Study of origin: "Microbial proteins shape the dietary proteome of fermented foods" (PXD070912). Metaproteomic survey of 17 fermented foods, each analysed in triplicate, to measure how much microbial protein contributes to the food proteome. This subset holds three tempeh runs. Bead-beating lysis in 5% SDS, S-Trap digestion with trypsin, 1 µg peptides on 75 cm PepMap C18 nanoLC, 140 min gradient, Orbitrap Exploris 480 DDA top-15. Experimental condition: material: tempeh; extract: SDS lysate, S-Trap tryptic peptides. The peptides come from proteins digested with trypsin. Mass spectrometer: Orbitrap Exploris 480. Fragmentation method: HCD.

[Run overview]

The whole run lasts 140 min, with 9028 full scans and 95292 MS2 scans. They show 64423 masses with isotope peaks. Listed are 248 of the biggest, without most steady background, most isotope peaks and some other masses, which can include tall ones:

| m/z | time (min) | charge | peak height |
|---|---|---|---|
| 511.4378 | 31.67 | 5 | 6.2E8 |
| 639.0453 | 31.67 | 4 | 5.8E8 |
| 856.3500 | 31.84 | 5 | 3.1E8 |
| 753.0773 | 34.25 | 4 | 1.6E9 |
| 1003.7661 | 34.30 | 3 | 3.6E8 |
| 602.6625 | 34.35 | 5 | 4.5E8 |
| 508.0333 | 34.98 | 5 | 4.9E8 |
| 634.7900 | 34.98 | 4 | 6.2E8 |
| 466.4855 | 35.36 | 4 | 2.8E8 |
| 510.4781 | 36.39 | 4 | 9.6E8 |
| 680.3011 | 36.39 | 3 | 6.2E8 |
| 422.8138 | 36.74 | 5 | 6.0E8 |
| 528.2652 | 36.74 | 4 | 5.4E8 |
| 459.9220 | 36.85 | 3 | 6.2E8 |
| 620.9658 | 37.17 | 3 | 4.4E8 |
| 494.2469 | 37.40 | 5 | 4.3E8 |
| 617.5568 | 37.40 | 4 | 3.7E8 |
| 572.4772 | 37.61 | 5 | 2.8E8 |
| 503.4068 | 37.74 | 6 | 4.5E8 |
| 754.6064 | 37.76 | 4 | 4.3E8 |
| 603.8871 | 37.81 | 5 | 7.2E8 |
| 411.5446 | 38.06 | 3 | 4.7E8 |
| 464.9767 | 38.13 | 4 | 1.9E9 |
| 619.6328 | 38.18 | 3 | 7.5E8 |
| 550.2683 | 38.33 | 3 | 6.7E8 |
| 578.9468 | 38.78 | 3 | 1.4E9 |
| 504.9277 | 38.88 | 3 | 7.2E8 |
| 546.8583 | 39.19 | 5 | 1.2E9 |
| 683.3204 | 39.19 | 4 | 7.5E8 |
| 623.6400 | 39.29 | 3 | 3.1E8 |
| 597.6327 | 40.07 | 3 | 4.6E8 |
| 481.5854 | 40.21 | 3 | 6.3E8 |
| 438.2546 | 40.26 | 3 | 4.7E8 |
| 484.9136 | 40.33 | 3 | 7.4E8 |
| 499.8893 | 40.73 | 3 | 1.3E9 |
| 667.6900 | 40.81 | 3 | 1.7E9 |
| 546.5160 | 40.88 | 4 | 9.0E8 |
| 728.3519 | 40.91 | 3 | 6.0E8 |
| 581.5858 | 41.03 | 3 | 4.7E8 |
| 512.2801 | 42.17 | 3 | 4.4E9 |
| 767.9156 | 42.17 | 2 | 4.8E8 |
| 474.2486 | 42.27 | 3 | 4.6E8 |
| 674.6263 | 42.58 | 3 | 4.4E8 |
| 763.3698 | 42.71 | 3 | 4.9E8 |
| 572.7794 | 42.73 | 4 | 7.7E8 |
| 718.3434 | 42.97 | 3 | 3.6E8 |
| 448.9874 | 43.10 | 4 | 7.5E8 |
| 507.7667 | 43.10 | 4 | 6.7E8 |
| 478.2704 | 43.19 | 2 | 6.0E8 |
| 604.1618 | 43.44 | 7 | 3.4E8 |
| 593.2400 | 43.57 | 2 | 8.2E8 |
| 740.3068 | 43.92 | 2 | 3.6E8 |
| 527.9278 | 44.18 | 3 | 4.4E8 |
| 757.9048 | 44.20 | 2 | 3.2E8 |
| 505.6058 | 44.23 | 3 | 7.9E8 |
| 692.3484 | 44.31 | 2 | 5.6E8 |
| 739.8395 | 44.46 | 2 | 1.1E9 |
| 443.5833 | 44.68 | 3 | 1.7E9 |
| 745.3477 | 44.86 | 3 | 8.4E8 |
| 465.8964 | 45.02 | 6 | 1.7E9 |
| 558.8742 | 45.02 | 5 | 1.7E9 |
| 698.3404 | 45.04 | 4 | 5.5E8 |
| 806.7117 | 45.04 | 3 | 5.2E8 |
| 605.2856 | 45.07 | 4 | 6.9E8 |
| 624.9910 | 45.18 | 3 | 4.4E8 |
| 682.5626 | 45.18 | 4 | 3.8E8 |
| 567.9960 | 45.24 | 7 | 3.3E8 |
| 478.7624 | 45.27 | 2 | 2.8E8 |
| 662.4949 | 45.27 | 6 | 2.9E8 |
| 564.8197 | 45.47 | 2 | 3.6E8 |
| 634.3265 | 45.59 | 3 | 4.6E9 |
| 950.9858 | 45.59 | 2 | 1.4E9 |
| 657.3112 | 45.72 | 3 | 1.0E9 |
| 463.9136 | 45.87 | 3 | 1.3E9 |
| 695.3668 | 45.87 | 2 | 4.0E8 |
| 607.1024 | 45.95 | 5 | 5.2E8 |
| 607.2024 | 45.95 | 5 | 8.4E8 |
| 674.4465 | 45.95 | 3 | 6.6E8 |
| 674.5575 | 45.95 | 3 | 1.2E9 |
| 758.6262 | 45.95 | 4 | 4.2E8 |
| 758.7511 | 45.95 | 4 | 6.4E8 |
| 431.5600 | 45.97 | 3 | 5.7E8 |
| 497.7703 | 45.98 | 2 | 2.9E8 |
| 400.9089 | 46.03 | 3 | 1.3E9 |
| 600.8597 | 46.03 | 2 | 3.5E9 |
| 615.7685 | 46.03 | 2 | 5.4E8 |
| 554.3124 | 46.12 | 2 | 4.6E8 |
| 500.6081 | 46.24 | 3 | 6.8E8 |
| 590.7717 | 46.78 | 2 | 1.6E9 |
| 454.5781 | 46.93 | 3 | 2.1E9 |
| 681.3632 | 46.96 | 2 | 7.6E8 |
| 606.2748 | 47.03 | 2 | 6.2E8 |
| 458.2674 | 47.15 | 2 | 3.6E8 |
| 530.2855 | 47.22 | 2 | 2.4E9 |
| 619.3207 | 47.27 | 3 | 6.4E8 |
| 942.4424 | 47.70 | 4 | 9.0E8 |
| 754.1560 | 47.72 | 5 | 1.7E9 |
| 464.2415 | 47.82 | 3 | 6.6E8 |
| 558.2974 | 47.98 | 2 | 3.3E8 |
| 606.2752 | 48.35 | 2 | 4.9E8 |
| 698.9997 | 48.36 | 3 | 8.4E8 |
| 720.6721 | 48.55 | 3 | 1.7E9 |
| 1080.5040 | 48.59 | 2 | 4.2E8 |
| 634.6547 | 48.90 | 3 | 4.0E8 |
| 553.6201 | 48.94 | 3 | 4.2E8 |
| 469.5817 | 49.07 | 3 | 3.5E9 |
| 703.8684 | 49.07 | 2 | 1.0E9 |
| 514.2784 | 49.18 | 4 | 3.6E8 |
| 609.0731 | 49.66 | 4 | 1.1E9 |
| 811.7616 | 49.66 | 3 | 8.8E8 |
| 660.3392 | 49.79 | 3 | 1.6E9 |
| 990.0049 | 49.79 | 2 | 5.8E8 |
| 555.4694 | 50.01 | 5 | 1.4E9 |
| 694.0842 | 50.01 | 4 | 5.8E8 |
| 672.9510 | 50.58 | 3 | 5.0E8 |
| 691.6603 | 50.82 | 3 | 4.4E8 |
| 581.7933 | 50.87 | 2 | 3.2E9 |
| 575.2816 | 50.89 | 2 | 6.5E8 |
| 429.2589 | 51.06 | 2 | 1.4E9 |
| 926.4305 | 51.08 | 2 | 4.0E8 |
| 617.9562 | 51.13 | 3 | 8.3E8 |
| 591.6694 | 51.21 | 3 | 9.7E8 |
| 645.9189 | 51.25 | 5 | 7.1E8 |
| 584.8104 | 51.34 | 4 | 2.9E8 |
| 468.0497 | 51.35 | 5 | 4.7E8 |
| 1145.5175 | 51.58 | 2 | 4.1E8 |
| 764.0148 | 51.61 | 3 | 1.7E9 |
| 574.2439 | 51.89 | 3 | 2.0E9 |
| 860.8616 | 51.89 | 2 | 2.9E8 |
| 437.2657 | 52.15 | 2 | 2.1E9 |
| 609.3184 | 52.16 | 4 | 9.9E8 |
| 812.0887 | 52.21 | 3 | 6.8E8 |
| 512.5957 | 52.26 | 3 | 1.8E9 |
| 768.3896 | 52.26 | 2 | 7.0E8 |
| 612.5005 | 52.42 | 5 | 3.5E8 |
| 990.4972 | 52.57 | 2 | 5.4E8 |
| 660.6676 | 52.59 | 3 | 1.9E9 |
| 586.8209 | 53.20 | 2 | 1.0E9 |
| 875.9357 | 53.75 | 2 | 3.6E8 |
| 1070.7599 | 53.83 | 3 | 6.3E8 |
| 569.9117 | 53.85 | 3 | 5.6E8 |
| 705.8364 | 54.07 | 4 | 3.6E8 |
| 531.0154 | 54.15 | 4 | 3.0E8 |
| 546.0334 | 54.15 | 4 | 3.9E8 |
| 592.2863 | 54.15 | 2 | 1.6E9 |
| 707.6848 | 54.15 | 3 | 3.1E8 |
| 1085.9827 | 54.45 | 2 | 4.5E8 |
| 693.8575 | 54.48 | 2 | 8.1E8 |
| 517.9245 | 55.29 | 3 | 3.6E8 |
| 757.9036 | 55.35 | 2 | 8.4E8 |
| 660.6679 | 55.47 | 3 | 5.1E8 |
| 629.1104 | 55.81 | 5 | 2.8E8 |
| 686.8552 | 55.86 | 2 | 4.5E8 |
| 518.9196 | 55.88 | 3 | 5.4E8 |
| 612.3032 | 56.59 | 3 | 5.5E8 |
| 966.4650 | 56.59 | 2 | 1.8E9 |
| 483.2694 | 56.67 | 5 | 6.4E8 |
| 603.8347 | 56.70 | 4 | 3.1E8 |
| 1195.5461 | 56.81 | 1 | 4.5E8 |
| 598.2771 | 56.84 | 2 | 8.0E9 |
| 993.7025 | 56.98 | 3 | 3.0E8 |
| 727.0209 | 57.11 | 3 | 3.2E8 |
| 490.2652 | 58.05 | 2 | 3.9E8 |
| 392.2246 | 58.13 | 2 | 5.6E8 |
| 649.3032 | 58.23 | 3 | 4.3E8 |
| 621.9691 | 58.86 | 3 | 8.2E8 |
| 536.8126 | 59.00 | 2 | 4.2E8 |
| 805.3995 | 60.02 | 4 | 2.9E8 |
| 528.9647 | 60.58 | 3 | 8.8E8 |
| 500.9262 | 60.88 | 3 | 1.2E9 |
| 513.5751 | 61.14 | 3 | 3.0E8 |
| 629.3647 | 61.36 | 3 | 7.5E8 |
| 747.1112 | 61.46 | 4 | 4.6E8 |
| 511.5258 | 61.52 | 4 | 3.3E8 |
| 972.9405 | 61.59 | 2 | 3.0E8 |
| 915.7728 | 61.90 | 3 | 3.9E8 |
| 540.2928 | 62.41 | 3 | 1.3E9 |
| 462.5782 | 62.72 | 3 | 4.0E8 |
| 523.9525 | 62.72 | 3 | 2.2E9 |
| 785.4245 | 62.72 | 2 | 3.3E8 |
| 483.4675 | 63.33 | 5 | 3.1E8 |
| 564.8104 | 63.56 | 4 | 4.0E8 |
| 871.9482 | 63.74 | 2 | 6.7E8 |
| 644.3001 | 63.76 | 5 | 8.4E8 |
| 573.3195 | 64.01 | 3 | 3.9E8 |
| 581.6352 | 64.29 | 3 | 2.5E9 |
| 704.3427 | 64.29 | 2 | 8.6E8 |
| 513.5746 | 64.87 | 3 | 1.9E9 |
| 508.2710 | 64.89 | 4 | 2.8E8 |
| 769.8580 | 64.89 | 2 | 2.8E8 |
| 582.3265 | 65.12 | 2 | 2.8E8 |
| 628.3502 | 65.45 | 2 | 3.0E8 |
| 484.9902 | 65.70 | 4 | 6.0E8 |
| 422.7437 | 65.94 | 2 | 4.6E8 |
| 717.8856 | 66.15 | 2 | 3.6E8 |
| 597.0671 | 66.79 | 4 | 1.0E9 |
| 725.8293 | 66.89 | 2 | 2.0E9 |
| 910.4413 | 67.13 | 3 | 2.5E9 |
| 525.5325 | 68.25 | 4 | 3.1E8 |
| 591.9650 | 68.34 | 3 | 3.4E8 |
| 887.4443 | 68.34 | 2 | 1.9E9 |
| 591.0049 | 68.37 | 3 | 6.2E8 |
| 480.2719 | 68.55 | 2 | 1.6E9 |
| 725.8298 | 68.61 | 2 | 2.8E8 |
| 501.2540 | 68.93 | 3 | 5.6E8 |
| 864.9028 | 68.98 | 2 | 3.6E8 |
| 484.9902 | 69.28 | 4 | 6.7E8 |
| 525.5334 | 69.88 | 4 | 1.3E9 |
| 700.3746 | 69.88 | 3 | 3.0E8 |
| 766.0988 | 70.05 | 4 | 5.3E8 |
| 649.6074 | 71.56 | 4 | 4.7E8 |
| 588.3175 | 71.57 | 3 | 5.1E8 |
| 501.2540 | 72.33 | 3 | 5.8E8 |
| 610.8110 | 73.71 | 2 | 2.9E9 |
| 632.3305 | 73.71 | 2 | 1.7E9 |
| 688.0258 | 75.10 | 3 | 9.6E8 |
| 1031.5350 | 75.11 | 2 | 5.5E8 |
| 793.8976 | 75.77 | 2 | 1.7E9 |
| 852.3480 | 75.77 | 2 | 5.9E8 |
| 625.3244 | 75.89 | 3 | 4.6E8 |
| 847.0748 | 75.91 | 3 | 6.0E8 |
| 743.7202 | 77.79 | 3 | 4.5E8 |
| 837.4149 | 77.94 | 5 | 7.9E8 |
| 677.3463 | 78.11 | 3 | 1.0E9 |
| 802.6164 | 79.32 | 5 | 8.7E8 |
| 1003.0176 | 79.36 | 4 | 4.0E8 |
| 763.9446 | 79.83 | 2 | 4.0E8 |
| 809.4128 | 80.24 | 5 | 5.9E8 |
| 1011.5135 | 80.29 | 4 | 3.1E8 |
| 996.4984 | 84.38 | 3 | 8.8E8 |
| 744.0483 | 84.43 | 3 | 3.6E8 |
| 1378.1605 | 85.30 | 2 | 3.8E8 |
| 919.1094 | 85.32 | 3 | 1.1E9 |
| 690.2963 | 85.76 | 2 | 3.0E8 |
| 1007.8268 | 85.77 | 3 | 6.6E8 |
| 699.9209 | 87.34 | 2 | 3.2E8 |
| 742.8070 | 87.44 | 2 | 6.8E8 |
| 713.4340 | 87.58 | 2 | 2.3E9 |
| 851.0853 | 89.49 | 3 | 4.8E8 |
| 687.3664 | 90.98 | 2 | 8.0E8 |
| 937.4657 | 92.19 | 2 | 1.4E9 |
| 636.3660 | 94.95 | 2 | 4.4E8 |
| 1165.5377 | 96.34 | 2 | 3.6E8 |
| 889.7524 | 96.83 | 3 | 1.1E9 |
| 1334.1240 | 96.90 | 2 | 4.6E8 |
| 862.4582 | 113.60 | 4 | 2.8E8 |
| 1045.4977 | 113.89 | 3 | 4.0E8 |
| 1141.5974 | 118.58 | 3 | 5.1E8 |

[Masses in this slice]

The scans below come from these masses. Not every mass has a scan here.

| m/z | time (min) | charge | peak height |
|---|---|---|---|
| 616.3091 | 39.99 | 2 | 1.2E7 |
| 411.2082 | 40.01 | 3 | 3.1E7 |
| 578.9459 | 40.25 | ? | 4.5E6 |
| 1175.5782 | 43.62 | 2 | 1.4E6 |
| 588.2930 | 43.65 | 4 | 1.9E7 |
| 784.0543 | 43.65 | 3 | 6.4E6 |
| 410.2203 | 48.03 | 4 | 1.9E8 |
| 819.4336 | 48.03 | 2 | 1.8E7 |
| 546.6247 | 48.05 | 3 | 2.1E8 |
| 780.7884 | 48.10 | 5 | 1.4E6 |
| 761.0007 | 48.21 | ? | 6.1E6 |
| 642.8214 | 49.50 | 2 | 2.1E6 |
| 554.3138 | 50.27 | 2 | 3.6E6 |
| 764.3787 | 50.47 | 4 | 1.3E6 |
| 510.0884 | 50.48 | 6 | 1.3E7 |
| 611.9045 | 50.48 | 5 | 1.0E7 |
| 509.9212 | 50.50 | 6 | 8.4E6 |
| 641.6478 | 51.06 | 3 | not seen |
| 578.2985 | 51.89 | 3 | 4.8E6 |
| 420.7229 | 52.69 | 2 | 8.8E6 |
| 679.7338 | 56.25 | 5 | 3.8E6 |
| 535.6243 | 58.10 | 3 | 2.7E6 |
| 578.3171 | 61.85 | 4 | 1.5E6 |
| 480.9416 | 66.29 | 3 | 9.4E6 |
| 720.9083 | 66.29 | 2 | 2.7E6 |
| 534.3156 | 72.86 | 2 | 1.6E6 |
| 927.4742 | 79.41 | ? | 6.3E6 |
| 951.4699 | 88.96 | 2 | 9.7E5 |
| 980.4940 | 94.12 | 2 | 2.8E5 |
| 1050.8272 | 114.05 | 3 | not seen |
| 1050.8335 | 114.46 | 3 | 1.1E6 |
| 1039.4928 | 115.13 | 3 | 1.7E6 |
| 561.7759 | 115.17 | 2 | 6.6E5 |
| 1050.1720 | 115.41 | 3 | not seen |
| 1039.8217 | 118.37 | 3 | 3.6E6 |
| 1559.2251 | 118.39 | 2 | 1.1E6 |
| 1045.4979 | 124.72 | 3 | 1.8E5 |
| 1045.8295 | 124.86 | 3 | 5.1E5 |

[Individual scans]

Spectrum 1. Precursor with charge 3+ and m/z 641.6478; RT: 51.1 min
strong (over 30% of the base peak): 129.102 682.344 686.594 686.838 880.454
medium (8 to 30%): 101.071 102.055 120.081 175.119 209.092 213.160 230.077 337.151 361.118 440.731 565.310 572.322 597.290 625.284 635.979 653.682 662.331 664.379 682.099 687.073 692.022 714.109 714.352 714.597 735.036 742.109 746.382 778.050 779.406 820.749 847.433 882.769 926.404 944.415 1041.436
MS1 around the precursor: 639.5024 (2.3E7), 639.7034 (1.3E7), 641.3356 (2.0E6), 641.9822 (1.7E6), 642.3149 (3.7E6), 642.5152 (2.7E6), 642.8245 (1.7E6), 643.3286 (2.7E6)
Peaks accounted for: 102.055 -> imm E; 120.081 -> imm F; 175.119 -> y1; 230.077 -> b2; 361.118 -> b3; 440.731 -> y7++; 565.310 -> y4; 664.379 -> y5; 682.344 -> y12++; 779.406 -> y6; 847.433 -> y15++; 880.454 -> y7; 926.404 -> b9-H2O; 944.415 -> b9
Proposed peptides:
1. NDMAKPEASVTDVDFKR [0.99]

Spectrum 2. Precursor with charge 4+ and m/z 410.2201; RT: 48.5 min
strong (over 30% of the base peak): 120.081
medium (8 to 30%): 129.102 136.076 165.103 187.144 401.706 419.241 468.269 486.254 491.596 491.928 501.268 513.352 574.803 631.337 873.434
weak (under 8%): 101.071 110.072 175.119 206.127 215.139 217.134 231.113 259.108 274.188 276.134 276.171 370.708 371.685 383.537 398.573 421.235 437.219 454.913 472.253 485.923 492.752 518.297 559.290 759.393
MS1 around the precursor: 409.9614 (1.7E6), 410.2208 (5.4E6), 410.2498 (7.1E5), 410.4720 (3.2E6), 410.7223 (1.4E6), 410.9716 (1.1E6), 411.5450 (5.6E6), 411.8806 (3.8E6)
Peaks accounted for: 101.071 -> imm Q; 110.072 -> imm H; 120.081 -> imm F; 136.076 -> imm Y; 175.119 -> y1; 187.144 -> int. TL-CO; 206.127 -> y3++; 215.139 -> int. TL; 259.108 -> b2-NH3; 274.188 -> y2; 276.134 -> b2; 276.171 -> int. FK; 371.685 -> y6-NH3++; 383.537 -> y9+++; 421.235 -> y10+++; 437.219 -> y7++; 454.913 -> y11+++; 468.269 -> y4; 472.253 -> b4-H2O; 492.752 -> y8-NH3++; 501.268 -> y8++; 574.803 -> y9++; 631.337 -> y5; 759.393 -> y6; 873.434 -> y7
Proposed peptides:
1. FQTLFKNQYGHVR [0.99]

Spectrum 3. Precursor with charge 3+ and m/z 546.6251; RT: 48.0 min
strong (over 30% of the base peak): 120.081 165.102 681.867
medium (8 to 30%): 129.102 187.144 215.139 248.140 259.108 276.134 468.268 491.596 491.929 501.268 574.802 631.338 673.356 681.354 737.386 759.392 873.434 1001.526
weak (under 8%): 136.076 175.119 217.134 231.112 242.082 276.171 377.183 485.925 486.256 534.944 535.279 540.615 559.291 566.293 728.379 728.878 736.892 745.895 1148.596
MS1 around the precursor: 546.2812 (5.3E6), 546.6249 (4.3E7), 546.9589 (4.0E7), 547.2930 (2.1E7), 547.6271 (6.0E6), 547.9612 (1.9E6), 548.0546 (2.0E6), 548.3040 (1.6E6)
The same neutral mass as scan 2, at another charge and at about the same time. Shared peaks include scan 2's b2, y1, y4, y5, y6, y7, y8++ and y9++.
Peaks accounted for: 120.081 -> imm F; 136.076 -> imm Y; 175.119 -> y1; 187.144 -> int. TL-CO; 215.139 -> int. TL; 248.140 -> a2; 259.108 -> b2-NH3; 276.134 -> b2; 276.171 -> int. FK; 377.183 -> b3; 468.268 -> y4; 501.268 -> y8++; 540.615 -> precursor-H2O+++; 566.293 -> y9-NH3++; 574.802 -> y9++; 631.338 -> y5; 673.356 -> y11-NH3++; 681.867 -> y11++; 736.892 -> y12-H2O++; 737.386 -> y12-NH3++; 745.895 -> y12++; 759.392 -> y6; 873.434 -> y7; 1001.526 -> y8; 1148.596 -> y9
Proposed peptides:
1. FQTLFKNQYGHVR [0.99]

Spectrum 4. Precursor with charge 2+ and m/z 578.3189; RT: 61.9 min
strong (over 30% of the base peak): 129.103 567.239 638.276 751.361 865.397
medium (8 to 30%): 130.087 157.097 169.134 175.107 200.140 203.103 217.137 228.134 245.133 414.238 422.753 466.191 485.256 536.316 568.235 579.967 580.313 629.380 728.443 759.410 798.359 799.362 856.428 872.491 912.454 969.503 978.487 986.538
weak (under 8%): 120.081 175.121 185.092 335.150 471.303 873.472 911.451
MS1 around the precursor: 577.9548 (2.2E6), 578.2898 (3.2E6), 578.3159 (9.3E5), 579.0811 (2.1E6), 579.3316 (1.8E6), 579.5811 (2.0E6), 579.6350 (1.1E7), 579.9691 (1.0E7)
Peaks accounted for: 129.103 -> y1-H2O; 130.087 -> y1-NH3; 856.428 -> y7-NH3; 873.472 -> y7; 912.454 -> b8
Proposed peptides:
1. KGPRAC[+57.0215]ELPK [0.45]

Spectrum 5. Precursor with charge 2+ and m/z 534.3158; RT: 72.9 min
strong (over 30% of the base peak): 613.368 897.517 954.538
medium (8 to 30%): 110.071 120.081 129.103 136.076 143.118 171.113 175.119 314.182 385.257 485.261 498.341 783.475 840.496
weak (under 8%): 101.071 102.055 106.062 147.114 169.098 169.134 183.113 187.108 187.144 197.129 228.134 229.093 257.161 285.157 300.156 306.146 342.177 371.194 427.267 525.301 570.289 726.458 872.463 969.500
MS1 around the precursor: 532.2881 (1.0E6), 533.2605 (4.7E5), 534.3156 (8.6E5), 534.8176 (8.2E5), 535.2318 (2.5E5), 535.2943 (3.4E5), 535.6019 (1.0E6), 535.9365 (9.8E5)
Peaks accounted for: 143.118 -> a2; 171.113 -> b2; 175.119 -> y1; 228.134 -> b3; 229.093 -> int. GGGG; 257.161 -> a4; 285.157 -> b4; 314.182 -> a5; 342.177 -> b5; 385.257 -> y3; 498.341 -> y4; 570.289 -> b7; 613.368 -> y5; 726.458 -> y6; 783.475 -> y7; 840.496 -> y8; 897.517 -> y9; 954.538 -> y10
Proposed peptides:
1. IGGGGLDLPLR [0.99]

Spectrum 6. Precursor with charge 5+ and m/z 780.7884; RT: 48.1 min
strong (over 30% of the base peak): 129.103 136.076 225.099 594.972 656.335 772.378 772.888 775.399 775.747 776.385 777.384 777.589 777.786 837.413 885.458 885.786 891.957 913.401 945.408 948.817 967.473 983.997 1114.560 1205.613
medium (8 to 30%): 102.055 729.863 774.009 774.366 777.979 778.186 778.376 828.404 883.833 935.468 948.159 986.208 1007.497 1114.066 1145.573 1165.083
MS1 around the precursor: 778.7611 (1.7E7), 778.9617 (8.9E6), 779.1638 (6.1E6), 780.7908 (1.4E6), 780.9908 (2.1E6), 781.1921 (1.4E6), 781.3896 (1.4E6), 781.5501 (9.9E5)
Peaks accounted for: 102.055 -> imm E; 129.103 -> y1-H2O; 136.076 -> imm Y; 225.099 -> b2; 594.972 -> y16+++; 656.335 -> y18+++; 729.863 -> y13++; 777.384 -> precursor-NH3^5; 777.589 -> precursor-NH3^5 isotope; 777.786 -> precursor-NH3^5 2nd isotope; 777.979 -> precursor-NH3^5 3rd isotope; 778.376 -> b14-NH3++; 828.404 -> b15-H2O++; 837.413 -> b15++; 885.458 -> y24+++; 885.786 -> y24+++ isotope; 891.957 -> y16++; 935.468 -> y17++; 945.408 -> b8; 967.473 -> b17++; 983.997 -> y18++; 1114.066 -> y20++; 1114.560 -> y20++ isotope
Proposed peptides:
1. SHNQFTTELSTPTKTPYPSPNIHGHHLQQQSSATK [0.90]

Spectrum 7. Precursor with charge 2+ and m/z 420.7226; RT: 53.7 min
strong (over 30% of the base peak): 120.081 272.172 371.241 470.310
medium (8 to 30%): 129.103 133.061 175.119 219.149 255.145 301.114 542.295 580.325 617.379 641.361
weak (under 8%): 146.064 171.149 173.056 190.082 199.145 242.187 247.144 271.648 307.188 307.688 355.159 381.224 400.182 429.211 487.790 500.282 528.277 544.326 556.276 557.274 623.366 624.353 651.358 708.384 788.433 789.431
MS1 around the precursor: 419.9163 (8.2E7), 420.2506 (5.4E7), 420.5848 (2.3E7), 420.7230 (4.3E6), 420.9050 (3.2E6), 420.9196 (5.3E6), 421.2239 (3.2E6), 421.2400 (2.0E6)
Peaks accounted for: none
Proposed peptides: unknown

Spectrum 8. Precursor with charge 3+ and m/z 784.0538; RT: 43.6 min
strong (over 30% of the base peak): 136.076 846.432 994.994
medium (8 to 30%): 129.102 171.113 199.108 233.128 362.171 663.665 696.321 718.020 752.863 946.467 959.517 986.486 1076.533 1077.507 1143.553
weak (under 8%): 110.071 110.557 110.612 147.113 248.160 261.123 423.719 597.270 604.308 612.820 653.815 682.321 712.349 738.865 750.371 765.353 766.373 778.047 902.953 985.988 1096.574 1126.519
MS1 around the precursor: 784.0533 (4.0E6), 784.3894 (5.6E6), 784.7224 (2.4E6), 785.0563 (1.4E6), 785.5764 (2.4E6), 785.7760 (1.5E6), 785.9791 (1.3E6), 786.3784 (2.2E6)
Peaks accounted for: 110.071 -> imm H; 129.102 -> y1-H2O; 136.076 -> imm Y; 147.113 -> y1; 171.113 -> a2; 199.108 -> b2; 233.128 -> int. PY-CO; 248.160 -> y2; 261.123 -> int. PY; 362.171 -> b3; 423.719 -> y8++; 604.308 -> y11-NH3++; 612.820 -> y11++; 663.665 -> y18+++; 696.321 -> b12++; 718.020 -> y19+++; 738.865 -> y13++; 750.371 -> y20+++; 752.863 -> b13++; 778.047 -> precursor-H2O+++; 846.432 -> y8; 902.953 -> y16++; 946.467 -> y17++; 959.517 -> y9; 985.988 -> y18-H2O++; 986.486 -> y18-NH3++; 994.994 -> y18++; 1076.533 -> y19++; 1096.574 -> y10; 1126.519 -> b10
Proposed peptides:
1. TPYPSTNIHDQHLPQQSSATK [0.99]

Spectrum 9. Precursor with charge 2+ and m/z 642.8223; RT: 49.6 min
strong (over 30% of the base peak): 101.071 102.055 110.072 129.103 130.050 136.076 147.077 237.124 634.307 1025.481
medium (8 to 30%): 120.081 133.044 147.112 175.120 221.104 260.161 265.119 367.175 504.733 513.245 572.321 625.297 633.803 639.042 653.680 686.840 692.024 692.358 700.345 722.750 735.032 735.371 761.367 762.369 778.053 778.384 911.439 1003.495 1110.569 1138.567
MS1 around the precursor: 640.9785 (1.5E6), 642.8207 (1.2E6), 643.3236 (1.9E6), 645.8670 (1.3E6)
Peaks accounted for: 101.071 -> imm Q; 110.072 -> imm H; 130.050 -> y1-NH3; 136.076 -> imm Y; 147.077 -> y1; 237.124 -> a2; 260.161 -> y2; 265.119 -> b2; 504.733 -> b9-NH3++; 513.245 -> b9++; 625.297 -> y6-NH3; 634.307 -> precursor-NH3++; 700.345 -> b6; 911.439 -> b8; 1003.495 -> y9-NH3; 1025.481 -> b9; 1110.569 -> a10; 1138.567 -> b10
Proposed peptides:
1. TYQLHGPNNLQ [0.99]

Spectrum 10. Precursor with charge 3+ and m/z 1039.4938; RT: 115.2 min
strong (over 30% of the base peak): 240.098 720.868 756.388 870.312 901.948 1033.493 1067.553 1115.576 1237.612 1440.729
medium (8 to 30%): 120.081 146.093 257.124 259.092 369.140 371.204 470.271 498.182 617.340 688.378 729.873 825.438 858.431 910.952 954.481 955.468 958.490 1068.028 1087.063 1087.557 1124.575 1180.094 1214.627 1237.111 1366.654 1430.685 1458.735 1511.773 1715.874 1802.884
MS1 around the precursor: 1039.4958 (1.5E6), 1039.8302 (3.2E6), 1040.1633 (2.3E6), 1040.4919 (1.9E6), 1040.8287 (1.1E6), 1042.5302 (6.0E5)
Peaks accounted for: none
Proposed peptides: not identified

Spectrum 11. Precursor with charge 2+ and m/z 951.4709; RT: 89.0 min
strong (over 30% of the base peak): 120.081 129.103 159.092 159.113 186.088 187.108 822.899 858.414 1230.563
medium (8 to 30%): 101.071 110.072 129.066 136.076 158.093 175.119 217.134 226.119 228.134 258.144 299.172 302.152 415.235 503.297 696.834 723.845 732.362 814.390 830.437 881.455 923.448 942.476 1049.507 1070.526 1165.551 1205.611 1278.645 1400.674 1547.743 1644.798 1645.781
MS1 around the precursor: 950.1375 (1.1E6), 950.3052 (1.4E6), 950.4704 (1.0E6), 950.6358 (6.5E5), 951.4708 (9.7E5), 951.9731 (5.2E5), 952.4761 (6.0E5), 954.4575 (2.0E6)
Peaks accounted for: 120.081 -> imm F; 136.076 -> imm Y; 158.093 -> int. NA-CO; 159.113 -> a2; 186.088 -> int. NA; 187.108 -> b2; 228.134 -> int. IN; 258.144 -> b3; 299.172 -> int. INA; 302.152 -> int. PFG; 415.235 -> int. VAPF; 814.390 -> b8-H2O; 822.899 -> y14++; 858.414 -> y15++; 923.448 -> y8; 942.476 -> precursor-H2O++; 1070.526 -> y9; 1230.563 -> y10; 1400.674 -> y12; 1547.743 -> y13; 1644.798 -> y14
Proposed peptides:
1. SVAPFGLC[+57.0215]FNSNKINAY [0.90]

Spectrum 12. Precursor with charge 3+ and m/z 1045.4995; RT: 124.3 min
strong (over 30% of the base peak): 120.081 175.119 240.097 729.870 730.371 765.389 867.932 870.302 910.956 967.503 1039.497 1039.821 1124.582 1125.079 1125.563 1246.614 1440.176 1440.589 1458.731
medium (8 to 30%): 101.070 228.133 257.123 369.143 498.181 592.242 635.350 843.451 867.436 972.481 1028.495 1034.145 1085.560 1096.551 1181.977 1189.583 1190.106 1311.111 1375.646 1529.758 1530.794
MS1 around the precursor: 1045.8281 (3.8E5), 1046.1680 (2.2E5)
Peaks accounted for: 101.070 -> a1; 120.081 -> imm F; 175.119 -> y1; 240.097 -> b2-NH3; 257.123 -> b2; 369.143 -> b3-NH3; 498.181 -> b4-NH3; 635.350 -> y5; 729.870 -> y12++; 730.371 -> y12++ isotope; 765.389 -> y13++; 843.451 -> y7; 867.436 -> y15++; 867.932 -> y15++ isotope; 870.302 -> b7-NH3; 910.956 -> y16++; 967.503 -> y17++; 972.481 -> y8; 1039.497 -> precursor-H2O+++; 1039.821 -> precursor-NH3+++; 1085.560 -> y9; 1124.582 -> y21++; 1125.079 -> y21++ isotope; 1458.731 -> y12; 1529.758 -> y13
Proposed peptides:
1. QQEEENEGGSILSGFAPEFLEHAFVVDR [0.90]

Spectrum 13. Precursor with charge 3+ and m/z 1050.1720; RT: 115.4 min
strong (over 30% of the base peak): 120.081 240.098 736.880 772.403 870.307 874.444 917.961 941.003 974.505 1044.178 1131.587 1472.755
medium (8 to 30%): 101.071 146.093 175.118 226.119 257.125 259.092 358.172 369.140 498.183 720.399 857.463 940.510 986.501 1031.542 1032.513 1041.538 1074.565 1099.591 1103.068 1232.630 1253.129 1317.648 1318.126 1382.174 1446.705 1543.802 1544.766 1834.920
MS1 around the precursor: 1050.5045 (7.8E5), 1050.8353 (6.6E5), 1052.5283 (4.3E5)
Peaks accounted for: none
Proposed peptides: no reliable match

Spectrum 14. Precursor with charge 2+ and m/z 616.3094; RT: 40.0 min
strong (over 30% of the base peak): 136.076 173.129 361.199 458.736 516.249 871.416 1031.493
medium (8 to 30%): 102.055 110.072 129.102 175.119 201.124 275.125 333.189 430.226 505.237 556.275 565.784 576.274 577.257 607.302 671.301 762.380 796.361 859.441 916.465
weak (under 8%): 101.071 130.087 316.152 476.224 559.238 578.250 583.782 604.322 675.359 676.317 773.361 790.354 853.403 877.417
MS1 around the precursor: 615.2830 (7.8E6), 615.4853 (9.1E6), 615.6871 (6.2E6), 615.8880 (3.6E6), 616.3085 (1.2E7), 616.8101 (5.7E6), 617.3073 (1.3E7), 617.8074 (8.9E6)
Peaks accounted for: 173.129 -> a2; 175.119 -> y1; 201.124 -> b2; 316.152 -> b3; 361.199 -> y2; 430.226 -> y7++; 458.736 -> y8++; 476.224 -> y3; 516.249 -> y9++; 565.784 -> y10++; 604.322 -> y4; 607.302 -> precursor-H2O++; 675.359 -> y5; 853.403 -> b9-H2O; 859.441 -> y7; 871.416 -> b9; 916.465 -> y8; 1031.493 -> y9
Proposed peptides:
1. TVDGPSAKDWR [0.99]

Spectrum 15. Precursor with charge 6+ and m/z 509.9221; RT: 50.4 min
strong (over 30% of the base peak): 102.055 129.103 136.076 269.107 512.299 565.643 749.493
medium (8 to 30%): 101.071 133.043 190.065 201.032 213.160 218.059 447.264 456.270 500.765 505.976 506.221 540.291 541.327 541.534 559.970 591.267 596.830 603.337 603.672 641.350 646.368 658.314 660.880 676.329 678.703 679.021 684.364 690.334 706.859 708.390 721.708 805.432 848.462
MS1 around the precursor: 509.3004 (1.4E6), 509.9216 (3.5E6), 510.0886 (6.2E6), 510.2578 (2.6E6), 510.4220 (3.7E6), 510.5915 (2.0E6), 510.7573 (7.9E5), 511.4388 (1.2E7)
Peaks accounted for: 102.055 -> imm E; 133.043 -> imm C(cam); 190.065 -> a2; 218.059 -> b2; 512.299 -> y13+++; 540.291 -> y9++; 565.643 -> y14+++; 596.830 -> y10++; 603.337 -> y15+++; 603.672 -> y15+++ isotope; 641.350 -> y16+++; 660.880 -> y11++; 684.364 -> y17+++
Proposed peptides:
1. GC[+57.0215]ETRN[+0.9840]GVEENIC[+57.0215]TLKLHENIARPSR [0.55]
2. GC[+57.0215]ETRNGVEEN[+0.9840]IC[+57.0215]TLKLHENIARPSR [0.10]
3. GC[+57.0215]ETRNGVEENIC[+57.0215]TLKLHENIARPSR as its M+1 isotope [0.05]

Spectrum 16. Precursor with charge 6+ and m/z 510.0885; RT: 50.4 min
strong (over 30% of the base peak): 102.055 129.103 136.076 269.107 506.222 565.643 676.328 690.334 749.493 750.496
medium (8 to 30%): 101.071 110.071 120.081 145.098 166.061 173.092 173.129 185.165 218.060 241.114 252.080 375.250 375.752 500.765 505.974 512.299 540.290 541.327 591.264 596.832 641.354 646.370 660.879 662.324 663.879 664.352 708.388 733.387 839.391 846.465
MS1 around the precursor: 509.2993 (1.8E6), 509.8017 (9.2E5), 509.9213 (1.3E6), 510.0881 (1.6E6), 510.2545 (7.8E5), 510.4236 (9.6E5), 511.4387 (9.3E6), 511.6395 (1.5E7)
Peaks accounted for: 102.055 -> imm E; 110.071 -> imm H; 218.060 -> b2; 512.299 -> y13+++; 540.290 -> y9++; 565.643 -> y14+++; 596.832 -> y10++; 641.354 -> y16+++; 660.879 -> y11++
Proposed peptides:
1. GC[+57.0215]ETRN[+0.9840]GVEENIC[+57.0215]TLKLHENIARPSR as its M+1 isotope [0.70]
2. GC[+57.0215]ETRNGVEEN[+0.9840]IC[+57.0215]TLKLHENIARPSR as its M+1 isotope [0.15]

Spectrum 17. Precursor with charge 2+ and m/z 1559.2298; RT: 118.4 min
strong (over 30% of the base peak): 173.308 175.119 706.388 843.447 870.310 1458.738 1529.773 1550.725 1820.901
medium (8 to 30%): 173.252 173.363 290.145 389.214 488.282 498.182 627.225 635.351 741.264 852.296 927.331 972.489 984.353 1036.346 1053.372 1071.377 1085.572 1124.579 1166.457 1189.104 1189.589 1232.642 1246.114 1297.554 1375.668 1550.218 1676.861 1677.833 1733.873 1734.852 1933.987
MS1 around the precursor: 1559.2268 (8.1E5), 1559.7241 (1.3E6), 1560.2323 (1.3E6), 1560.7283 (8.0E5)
Against scan 12, this peptide measures about 17.03 Da lighter. The peaks in common include scan 12's y1, y5, y7, y8, y9, y12, y13 and y21++.
Peaks accounted for: 175.119 -> y1; 290.145 -> y2; 389.214 -> y3; 488.282 -> y4; 498.182 -> b4; 627.225 -> b5; 635.351 -> y5; 706.388 -> y6; 741.264 -> b6; 843.447 -> y7; 852.296 -> b7-H2O; 870.310 -> b7; 927.331 -> b8; 972.489 -> y8; 984.353 -> b9; 1053.372 -> b10-H2O; 1071.377 -> b10; 1085.572 -> y9; 1124.579 -> y21++; 1166.457 -> b11-H2O; 1189.104 -> y22++; 1232.642 -> y10; 1246.114 -> y23++; 1297.554 -> b12; 1458.738 -> y12; 1529.773 -> y13; 1550.218 -> precursor-H2O++; 1550.725 -> precursor-NH3++; 1733.873 -> y15; 1820.901 -> y16; 1933.987 -> y17
Proposed peptides:
1. [-17.0265]-QQEEENEGGSILSGFAPEFLEHAFVVDR [0.99]

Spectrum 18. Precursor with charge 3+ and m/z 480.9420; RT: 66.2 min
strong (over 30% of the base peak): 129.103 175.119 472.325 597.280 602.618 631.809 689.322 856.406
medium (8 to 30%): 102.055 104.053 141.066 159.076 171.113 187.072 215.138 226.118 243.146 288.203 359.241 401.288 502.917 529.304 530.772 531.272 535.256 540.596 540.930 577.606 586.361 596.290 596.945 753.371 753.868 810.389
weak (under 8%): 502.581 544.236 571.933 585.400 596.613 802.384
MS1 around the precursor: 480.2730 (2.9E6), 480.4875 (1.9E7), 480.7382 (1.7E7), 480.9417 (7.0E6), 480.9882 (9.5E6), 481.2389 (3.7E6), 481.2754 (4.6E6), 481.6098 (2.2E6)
Peaks accounted for: 102.055 -> imm E; 175.119 -> y1; 288.203 -> y2; 401.288 -> y3; 472.325 -> y4; 529.304 -> b5; 856.406 -> b8
Proposed peptides:
1. KLEASPDDIALLR [0.99]

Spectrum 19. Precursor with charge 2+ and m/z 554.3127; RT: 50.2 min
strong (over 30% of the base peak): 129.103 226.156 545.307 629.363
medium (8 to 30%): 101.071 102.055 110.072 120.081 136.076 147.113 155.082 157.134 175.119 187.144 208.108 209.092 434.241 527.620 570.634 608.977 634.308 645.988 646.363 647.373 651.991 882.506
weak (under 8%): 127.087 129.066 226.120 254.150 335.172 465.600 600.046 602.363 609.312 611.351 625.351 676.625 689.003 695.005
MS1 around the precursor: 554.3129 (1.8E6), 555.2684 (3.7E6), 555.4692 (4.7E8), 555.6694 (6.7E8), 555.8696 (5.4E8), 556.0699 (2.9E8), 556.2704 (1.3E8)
Peaks accounted for: 101.071 -> a1; 129.103 -> y1-H2O; 147.113 -> y1; 208.108 -> b2-H2O; 209.092 -> b2-NH3; 226.120 -> b2; 254.150 -> int. GPV; 545.307 -> precursor-H2O++; 611.351 -> y6-H2O; 629.363 -> y6; 882.506 -> y9
Proposed peptides:
1. QPGPVPGLNTK [0.90]

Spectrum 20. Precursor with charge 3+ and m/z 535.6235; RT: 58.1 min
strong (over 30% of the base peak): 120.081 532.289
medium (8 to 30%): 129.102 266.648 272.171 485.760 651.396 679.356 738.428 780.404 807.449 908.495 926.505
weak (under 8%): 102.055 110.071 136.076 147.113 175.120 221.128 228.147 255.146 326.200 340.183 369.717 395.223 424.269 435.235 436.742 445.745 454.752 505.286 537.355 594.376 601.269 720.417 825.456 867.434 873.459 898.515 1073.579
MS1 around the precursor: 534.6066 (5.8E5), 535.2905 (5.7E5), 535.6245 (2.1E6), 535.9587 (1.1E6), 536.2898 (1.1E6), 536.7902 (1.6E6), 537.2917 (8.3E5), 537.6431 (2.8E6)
Peaks accounted for: 120.081 -> imm F; 136.076 -> imm Y; 175.120 -> y1; 228.147 -> b2; 255.146 -> y2-NH3; 266.648 -> y4++; 272.171 -> y2; 326.200 -> b7++; 340.183 -> y5++; 369.717 -> b8++; 424.269 -> b4; 435.235 -> y3; 454.752 -> b10-H2O++; 532.289 -> y4; 537.355 -> b5; 594.376 -> b6; 651.396 -> b7; 679.356 -> y5; 720.417 -> b8-H2O; 738.428 -> b8; 780.404 -> y6; 807.449 -> b9-H2O; 825.456 -> b9; 867.434 -> y7; 898.515 -> a10; 908.495 -> b10-H2O; 926.505 -> b10; 1073.579 -> b11
Proposed peptides:
1. ARPVLGGSSTFPYPR [0.99]

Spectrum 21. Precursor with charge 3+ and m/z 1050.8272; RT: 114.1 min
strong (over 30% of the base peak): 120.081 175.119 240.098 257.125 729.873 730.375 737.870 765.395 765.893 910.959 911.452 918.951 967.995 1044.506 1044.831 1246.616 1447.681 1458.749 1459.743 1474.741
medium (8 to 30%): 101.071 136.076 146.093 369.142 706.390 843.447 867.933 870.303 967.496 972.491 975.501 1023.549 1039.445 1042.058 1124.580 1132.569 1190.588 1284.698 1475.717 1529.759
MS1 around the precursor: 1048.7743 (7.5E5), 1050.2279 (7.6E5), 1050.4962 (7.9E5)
Peaks accounted for: none
Proposed peptides: unassigned

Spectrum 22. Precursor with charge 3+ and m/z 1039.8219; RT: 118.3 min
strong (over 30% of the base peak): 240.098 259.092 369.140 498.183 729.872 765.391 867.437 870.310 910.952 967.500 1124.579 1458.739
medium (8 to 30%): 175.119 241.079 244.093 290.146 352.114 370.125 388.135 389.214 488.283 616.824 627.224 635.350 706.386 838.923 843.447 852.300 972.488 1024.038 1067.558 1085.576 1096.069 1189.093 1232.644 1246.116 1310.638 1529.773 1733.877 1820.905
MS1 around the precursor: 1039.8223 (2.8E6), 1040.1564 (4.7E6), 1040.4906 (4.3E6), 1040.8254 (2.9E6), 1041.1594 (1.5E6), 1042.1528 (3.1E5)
The same neutral mass as scan 17, at another charge and at about the same time. The peaks in common include that scan's y10, y12, y13, y15, y16, y21++, y22++ and y23++.
Peaks accounted for: 175.119 -> y1; 240.098 -> b2; 241.079 -> int. EE-H2O; 244.093 -> int. EN; 259.092 -> int. EE; 290.146 -> y2; 352.114 -> b3-NH3; 369.140 -> b3; 370.125 -> int. EEE-H2O; 388.135 -> int. EEE; 389.214 -> y3; 488.283 -> y4; 498.183 -> b4; 616.824 -> y10++; 627.224 -> b5; 635.350 -> y5; 706.386 -> y6; 729.872 -> y12++; 765.391 -> y13++; 838.923 -> y14++; 843.447 -> y7; 852.300 -> b7-H2O; 867.437 -> y15++; 870.310 -> b7; 910.952 -> y16++; 967.500 -> y17++; 972.488 -> y8; 1024.038 -> y18++; 1067.558 -> y19++; 1085.576 -> y9; 1096.069 -> y20++; 1124.579 -> y21++; 1189.093 -> y22++; 1232.644 -> y10; 1246.116 -> y23++; 1310.638 -> y24++; 1458.739 -> y12; 1529.773 -> y13; 1733.877 -> y15; 1820.905 -> y16
Proposed peptides:
1. [-17.0265]-QQEEENEGGSILSGFAPEFLEHAFVVDR [0.99]

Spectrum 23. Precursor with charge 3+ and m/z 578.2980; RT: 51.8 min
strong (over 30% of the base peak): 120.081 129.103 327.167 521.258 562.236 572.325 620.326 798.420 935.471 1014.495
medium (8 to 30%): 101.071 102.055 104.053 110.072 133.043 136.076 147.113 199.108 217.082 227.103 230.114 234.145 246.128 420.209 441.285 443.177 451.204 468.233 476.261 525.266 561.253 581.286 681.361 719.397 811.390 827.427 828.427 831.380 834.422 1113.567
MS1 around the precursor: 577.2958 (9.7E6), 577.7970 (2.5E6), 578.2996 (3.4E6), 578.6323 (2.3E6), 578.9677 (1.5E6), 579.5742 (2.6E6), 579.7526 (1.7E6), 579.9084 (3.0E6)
Peaks accounted for: 101.071 -> imm Q; 102.055 -> imm E; 104.053 -> imm M; 120.081 -> b2-H2O++; 129.103 -> y1-H2O; 147.113 -> y1; 199.108 -> int. PE-CO; 217.082 -> int. TD; 227.103 -> int. PE; 234.145 -> y2; 420.209 -> y4; 441.285 -> b4; 443.177 -> int. PETD; 521.258 -> y5; 572.325 -> b5; 581.286 -> y11++; 620.326 -> y6; 719.397 -> y7; 798.420 -> b7; 834.422 -> y8; 935.471 -> y9; 1014.495 -> b9; 1113.567 -> b10
Proposed peptides:
1. KQLAMPETDVVTGESK [0.99]

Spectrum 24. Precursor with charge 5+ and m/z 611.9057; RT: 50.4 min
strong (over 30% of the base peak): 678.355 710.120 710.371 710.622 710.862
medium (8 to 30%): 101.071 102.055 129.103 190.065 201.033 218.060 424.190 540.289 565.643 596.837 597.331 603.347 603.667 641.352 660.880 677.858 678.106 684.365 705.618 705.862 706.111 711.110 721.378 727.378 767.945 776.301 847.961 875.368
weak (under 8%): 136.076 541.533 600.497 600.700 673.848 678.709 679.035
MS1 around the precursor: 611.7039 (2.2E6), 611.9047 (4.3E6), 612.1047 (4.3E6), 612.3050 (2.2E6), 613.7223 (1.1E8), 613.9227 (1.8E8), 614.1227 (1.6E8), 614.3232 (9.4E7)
Peaks accounted for: 102.055 -> imm E; 190.065 -> a2; 218.060 -> b2; 540.289 -> y9++; 565.643 -> y14+++; 596.837 -> y10++; 641.352 -> y16+++; 660.880 -> y11++; 684.365 -> y17+++; 727.378 -> y18+++; 767.945 -> y13++; 776.301 -> b7; 847.961 -> y14++; 875.368 -> b8
Proposed peptides:
1. GC[+57.0215]ETRN[+0.9840]GVEENIC[+57.0215]TLKLHENIARPSR as its M+1 isotope [0.90]

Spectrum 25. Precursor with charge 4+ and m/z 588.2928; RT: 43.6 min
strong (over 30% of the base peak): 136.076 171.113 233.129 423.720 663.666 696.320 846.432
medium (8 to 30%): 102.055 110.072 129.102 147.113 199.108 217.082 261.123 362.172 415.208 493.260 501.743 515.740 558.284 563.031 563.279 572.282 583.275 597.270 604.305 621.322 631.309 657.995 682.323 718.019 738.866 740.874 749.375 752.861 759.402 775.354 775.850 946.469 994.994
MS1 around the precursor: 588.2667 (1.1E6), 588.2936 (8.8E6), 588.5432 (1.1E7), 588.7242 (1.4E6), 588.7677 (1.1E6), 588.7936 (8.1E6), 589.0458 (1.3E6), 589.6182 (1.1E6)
The same neutral mass as scan 8, in a different charge state and at about the same time. Recurring here: scan 8's y1, y8, y8++, y13++, y17++, y18++, y18+++ and y19+++.
Peaks accounted for: 110.072 -> imm H; 129.102 -> y1-H2O; 136.076 -> imm Y; 147.113 -> y1; 171.113 -> a2; 199.108 -> b2; 233.129 -> int. PY-CO; 261.123 -> int. PY; 362.172 -> b3; 415.208 -> y8-NH3++; 423.720 -> y8++; 493.260 -> y5; 563.031 -> y20++++; 563.279 -> y20++++ isotope; 621.322 -> y6; 631.309 -> y17+++; 663.666 -> y18+++; 696.320 -> b12++; 718.019 -> y19+++; 738.866 -> y13++; 749.375 -> y7; 752.861 -> b13++; 846.432 -> y8; 946.469 -> y17++; 994.994 -> y18++
Proposed peptides:
1. TPYPSTNIHDQHLPQQSSATK [0.99]

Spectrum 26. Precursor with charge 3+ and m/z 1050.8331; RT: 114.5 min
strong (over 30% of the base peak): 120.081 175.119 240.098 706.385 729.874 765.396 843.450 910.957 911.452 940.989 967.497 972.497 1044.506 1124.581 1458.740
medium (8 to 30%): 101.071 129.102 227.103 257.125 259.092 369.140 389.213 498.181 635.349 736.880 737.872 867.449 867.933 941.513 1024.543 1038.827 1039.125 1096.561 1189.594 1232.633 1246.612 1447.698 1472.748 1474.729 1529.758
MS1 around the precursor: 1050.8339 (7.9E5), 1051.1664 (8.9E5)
Peaks accounted for: none
Proposed peptides: not identified

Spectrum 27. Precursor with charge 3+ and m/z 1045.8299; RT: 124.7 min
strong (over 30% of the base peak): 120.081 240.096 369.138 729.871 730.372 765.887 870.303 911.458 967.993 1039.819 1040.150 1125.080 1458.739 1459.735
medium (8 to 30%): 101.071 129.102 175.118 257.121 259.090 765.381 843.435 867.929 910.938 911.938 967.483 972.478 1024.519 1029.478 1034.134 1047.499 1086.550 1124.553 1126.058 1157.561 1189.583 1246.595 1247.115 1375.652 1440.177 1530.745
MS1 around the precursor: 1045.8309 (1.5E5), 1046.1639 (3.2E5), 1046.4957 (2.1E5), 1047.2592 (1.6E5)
Peaks accounted for: none
Proposed peptides: unassigned

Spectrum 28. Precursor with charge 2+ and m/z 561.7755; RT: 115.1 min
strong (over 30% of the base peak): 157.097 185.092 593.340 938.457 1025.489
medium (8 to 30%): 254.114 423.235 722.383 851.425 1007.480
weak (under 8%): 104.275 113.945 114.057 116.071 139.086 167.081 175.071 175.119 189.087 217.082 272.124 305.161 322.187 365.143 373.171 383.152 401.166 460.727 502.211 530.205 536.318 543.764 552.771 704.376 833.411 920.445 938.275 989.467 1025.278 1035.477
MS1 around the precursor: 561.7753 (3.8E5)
Peaks accounted for: 157.097 -> a2; 167.081 -> b2-H2O; 175.071 -> int. SS; 175.119 -> y1; 185.092 -> b2; 189.087 -> int. SE-CO; 217.082 -> int. SE; 254.114 -> b3-H2O; 272.124 -> b3; 305.161 -> y2-NH3; 322.187 -> y2; 373.171 -> a4; 383.152 -> b4-H2O; 401.166 -> b4; 423.235 -> y3; 460.727 -> y8-H2O++; 502.211 -> a5; 530.205 -> b5; 536.318 -> y4; 552.771 -> precursor-H2O++; 593.340 -> y5; 704.376 -> y6-H2O; 722.383 -> y6; 833.411 -> y7-H2O; 851.425 -> y7; 920.445 -> y8-H2O; 938.457 -> y8; 1007.480 -> y9-H2O; 1025.489 -> y9
Proposed peptides:
1. PSSEEGLTFR [0.99]

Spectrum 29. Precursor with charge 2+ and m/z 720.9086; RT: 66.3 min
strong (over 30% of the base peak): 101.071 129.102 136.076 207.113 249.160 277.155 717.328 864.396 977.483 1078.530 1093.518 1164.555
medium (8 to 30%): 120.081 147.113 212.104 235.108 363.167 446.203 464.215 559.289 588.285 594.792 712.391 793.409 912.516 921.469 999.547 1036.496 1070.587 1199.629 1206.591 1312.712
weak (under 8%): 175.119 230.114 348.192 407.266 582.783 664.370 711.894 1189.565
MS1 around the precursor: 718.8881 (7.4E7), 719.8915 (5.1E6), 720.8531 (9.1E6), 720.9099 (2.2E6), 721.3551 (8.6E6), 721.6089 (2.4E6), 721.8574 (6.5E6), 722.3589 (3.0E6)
Peaks accounted for: 175.119 -> y1; 712.391 -> precursor-NH3++; 912.516 -> y8; 999.547 -> y9; 1070.587 -> y10; 1199.629 -> y11; 1312.712 -> y12
Proposed peptides:
1. KLEASPDDIALLR [0.90]

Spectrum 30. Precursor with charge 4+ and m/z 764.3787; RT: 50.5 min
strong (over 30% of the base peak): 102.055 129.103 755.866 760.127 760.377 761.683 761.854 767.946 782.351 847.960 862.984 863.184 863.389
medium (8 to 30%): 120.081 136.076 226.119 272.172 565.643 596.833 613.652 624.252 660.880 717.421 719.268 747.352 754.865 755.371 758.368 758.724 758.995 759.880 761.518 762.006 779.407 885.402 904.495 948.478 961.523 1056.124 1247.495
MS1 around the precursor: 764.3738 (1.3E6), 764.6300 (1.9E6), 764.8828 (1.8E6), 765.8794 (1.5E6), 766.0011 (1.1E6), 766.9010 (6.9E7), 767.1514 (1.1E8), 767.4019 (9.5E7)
Peaks accounted for: 102.055 -> imm E; 565.643 -> y14+++; 596.833 -> y10++; 624.252 -> b11++; 660.880 -> y11++; 717.421 -> y12++; 759.880 -> precursor-H2O++++; 760.127 -> precursor-NH3++++; 760.377 -> precursor-NH3++++ isotope; 767.946 -> y13++; 779.407 -> y20+++; 847.960 -> y14++; 904.495 -> y15++; 961.523 -> y16++; 1247.495 -> b11
Proposed peptides:
1. GC[+57.0215]ETRN[+0.9840]GVEENIC[+57.0215]TLKLHENIARPSR [0.80]

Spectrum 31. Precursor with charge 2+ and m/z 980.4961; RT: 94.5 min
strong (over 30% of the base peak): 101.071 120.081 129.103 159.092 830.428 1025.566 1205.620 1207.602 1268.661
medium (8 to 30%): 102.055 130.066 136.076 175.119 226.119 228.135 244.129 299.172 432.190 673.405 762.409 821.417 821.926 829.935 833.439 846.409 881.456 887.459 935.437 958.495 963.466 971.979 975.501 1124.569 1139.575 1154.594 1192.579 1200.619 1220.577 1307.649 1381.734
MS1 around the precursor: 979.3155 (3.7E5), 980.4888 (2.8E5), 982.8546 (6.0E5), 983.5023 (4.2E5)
Peaks accounted for: 102.055 -> imm E; 120.081 -> imm F; 129.103 -> y1-H2O; 159.092 -> imm W; 244.129 -> y2-NH3; 432.190 -> b4; 935.437 -> b8; 971.979 -> precursor-NH3++; 1025.566 -> y10; 1154.594 -> y11; 1268.661 -> y12; 1381.734 -> y13
Proposed peptides:
1. SSWAFLNEPPVIEAASNK [0.90]

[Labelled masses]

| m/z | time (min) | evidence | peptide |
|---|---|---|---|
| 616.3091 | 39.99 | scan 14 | TVDGPSAKDWR |
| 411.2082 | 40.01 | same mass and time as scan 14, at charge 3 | TVDGPSAKDWR |
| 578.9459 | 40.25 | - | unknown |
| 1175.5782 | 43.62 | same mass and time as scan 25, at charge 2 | TPYPSTNIHDQHLPQQSSATK |
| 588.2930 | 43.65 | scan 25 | TPYPSTNIHDQHLPQQSSATK |
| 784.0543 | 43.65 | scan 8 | TPYPSTNIHDQHLPQQSSATK |
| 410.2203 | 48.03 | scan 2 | FQTLFKNQYGHVR |
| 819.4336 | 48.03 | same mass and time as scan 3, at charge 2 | FQTLFKNQYGHVR |
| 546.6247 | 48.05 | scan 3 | FQTLFKNQYGHVR |
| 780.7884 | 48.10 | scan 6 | SHNQFTTELSTPTKTPYPSPNIHGHHLQQQSSATK |
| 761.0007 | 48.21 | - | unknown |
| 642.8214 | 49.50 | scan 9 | TYQLHGPNNLQ |
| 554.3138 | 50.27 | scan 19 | QPGPVPGLNTK |
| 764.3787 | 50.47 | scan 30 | GC[+57.0215]ETRN[+0.9840]GVEENIC[+57.0215]TLKLHENIARPSR (uncertain) |
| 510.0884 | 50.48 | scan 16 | GC[+57.0215]ETRN[+0.9840]GVEENIC[+57.0215]TLKLHENIARPSR as its M+1 isotope (uncertain) |
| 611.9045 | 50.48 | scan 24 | GC[+57.0215]ETRN[+0.9840]GVEENIC[+57.0215]TLKLHENIARPSR as its M+1 isotope |
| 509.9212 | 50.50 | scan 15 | GC[+57.0215]ETRN[+0.9840]GVEENIC[+57.0215]TLKLHENIARPSR (uncertain) |
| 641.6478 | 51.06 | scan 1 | NDMAKPEASVTDVDFKR |
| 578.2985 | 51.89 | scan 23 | KQLAMPETDVVTGESK |
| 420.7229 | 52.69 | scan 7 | unknown |
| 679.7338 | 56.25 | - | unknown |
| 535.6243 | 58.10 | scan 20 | ARPVLGGSSTFPYPR |
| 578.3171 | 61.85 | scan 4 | KGPRAC[+57.0215]ELPK (only a guess) |
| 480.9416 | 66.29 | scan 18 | KLEASPDDIALLR |
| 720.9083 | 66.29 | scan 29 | KLEASPDDIALLR |
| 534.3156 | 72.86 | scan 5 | IGGGGLDLPLR |
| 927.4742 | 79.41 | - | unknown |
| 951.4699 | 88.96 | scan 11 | SVAPFGLC[+57.0215]FNSNKINAY |
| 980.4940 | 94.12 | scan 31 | SSWAFLNEPPVIEAASNK |
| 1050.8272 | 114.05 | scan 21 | unknown |
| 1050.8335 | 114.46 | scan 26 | unknown |
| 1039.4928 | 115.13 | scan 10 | unknown |
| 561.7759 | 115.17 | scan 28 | PSSEEGLTFR |
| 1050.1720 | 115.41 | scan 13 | unknown |
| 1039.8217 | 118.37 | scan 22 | [-17.0265]-QQEEENEGGSILSGFAPEFLEHAFVVDR |
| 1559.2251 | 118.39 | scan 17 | [-17.0265]-QQEEENEGGSILSGFAPEFLEHAFVVDR |
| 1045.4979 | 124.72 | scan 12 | QQEEENEGGSILSGFAPEFLEHAFVVDR |
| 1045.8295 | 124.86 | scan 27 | unknown |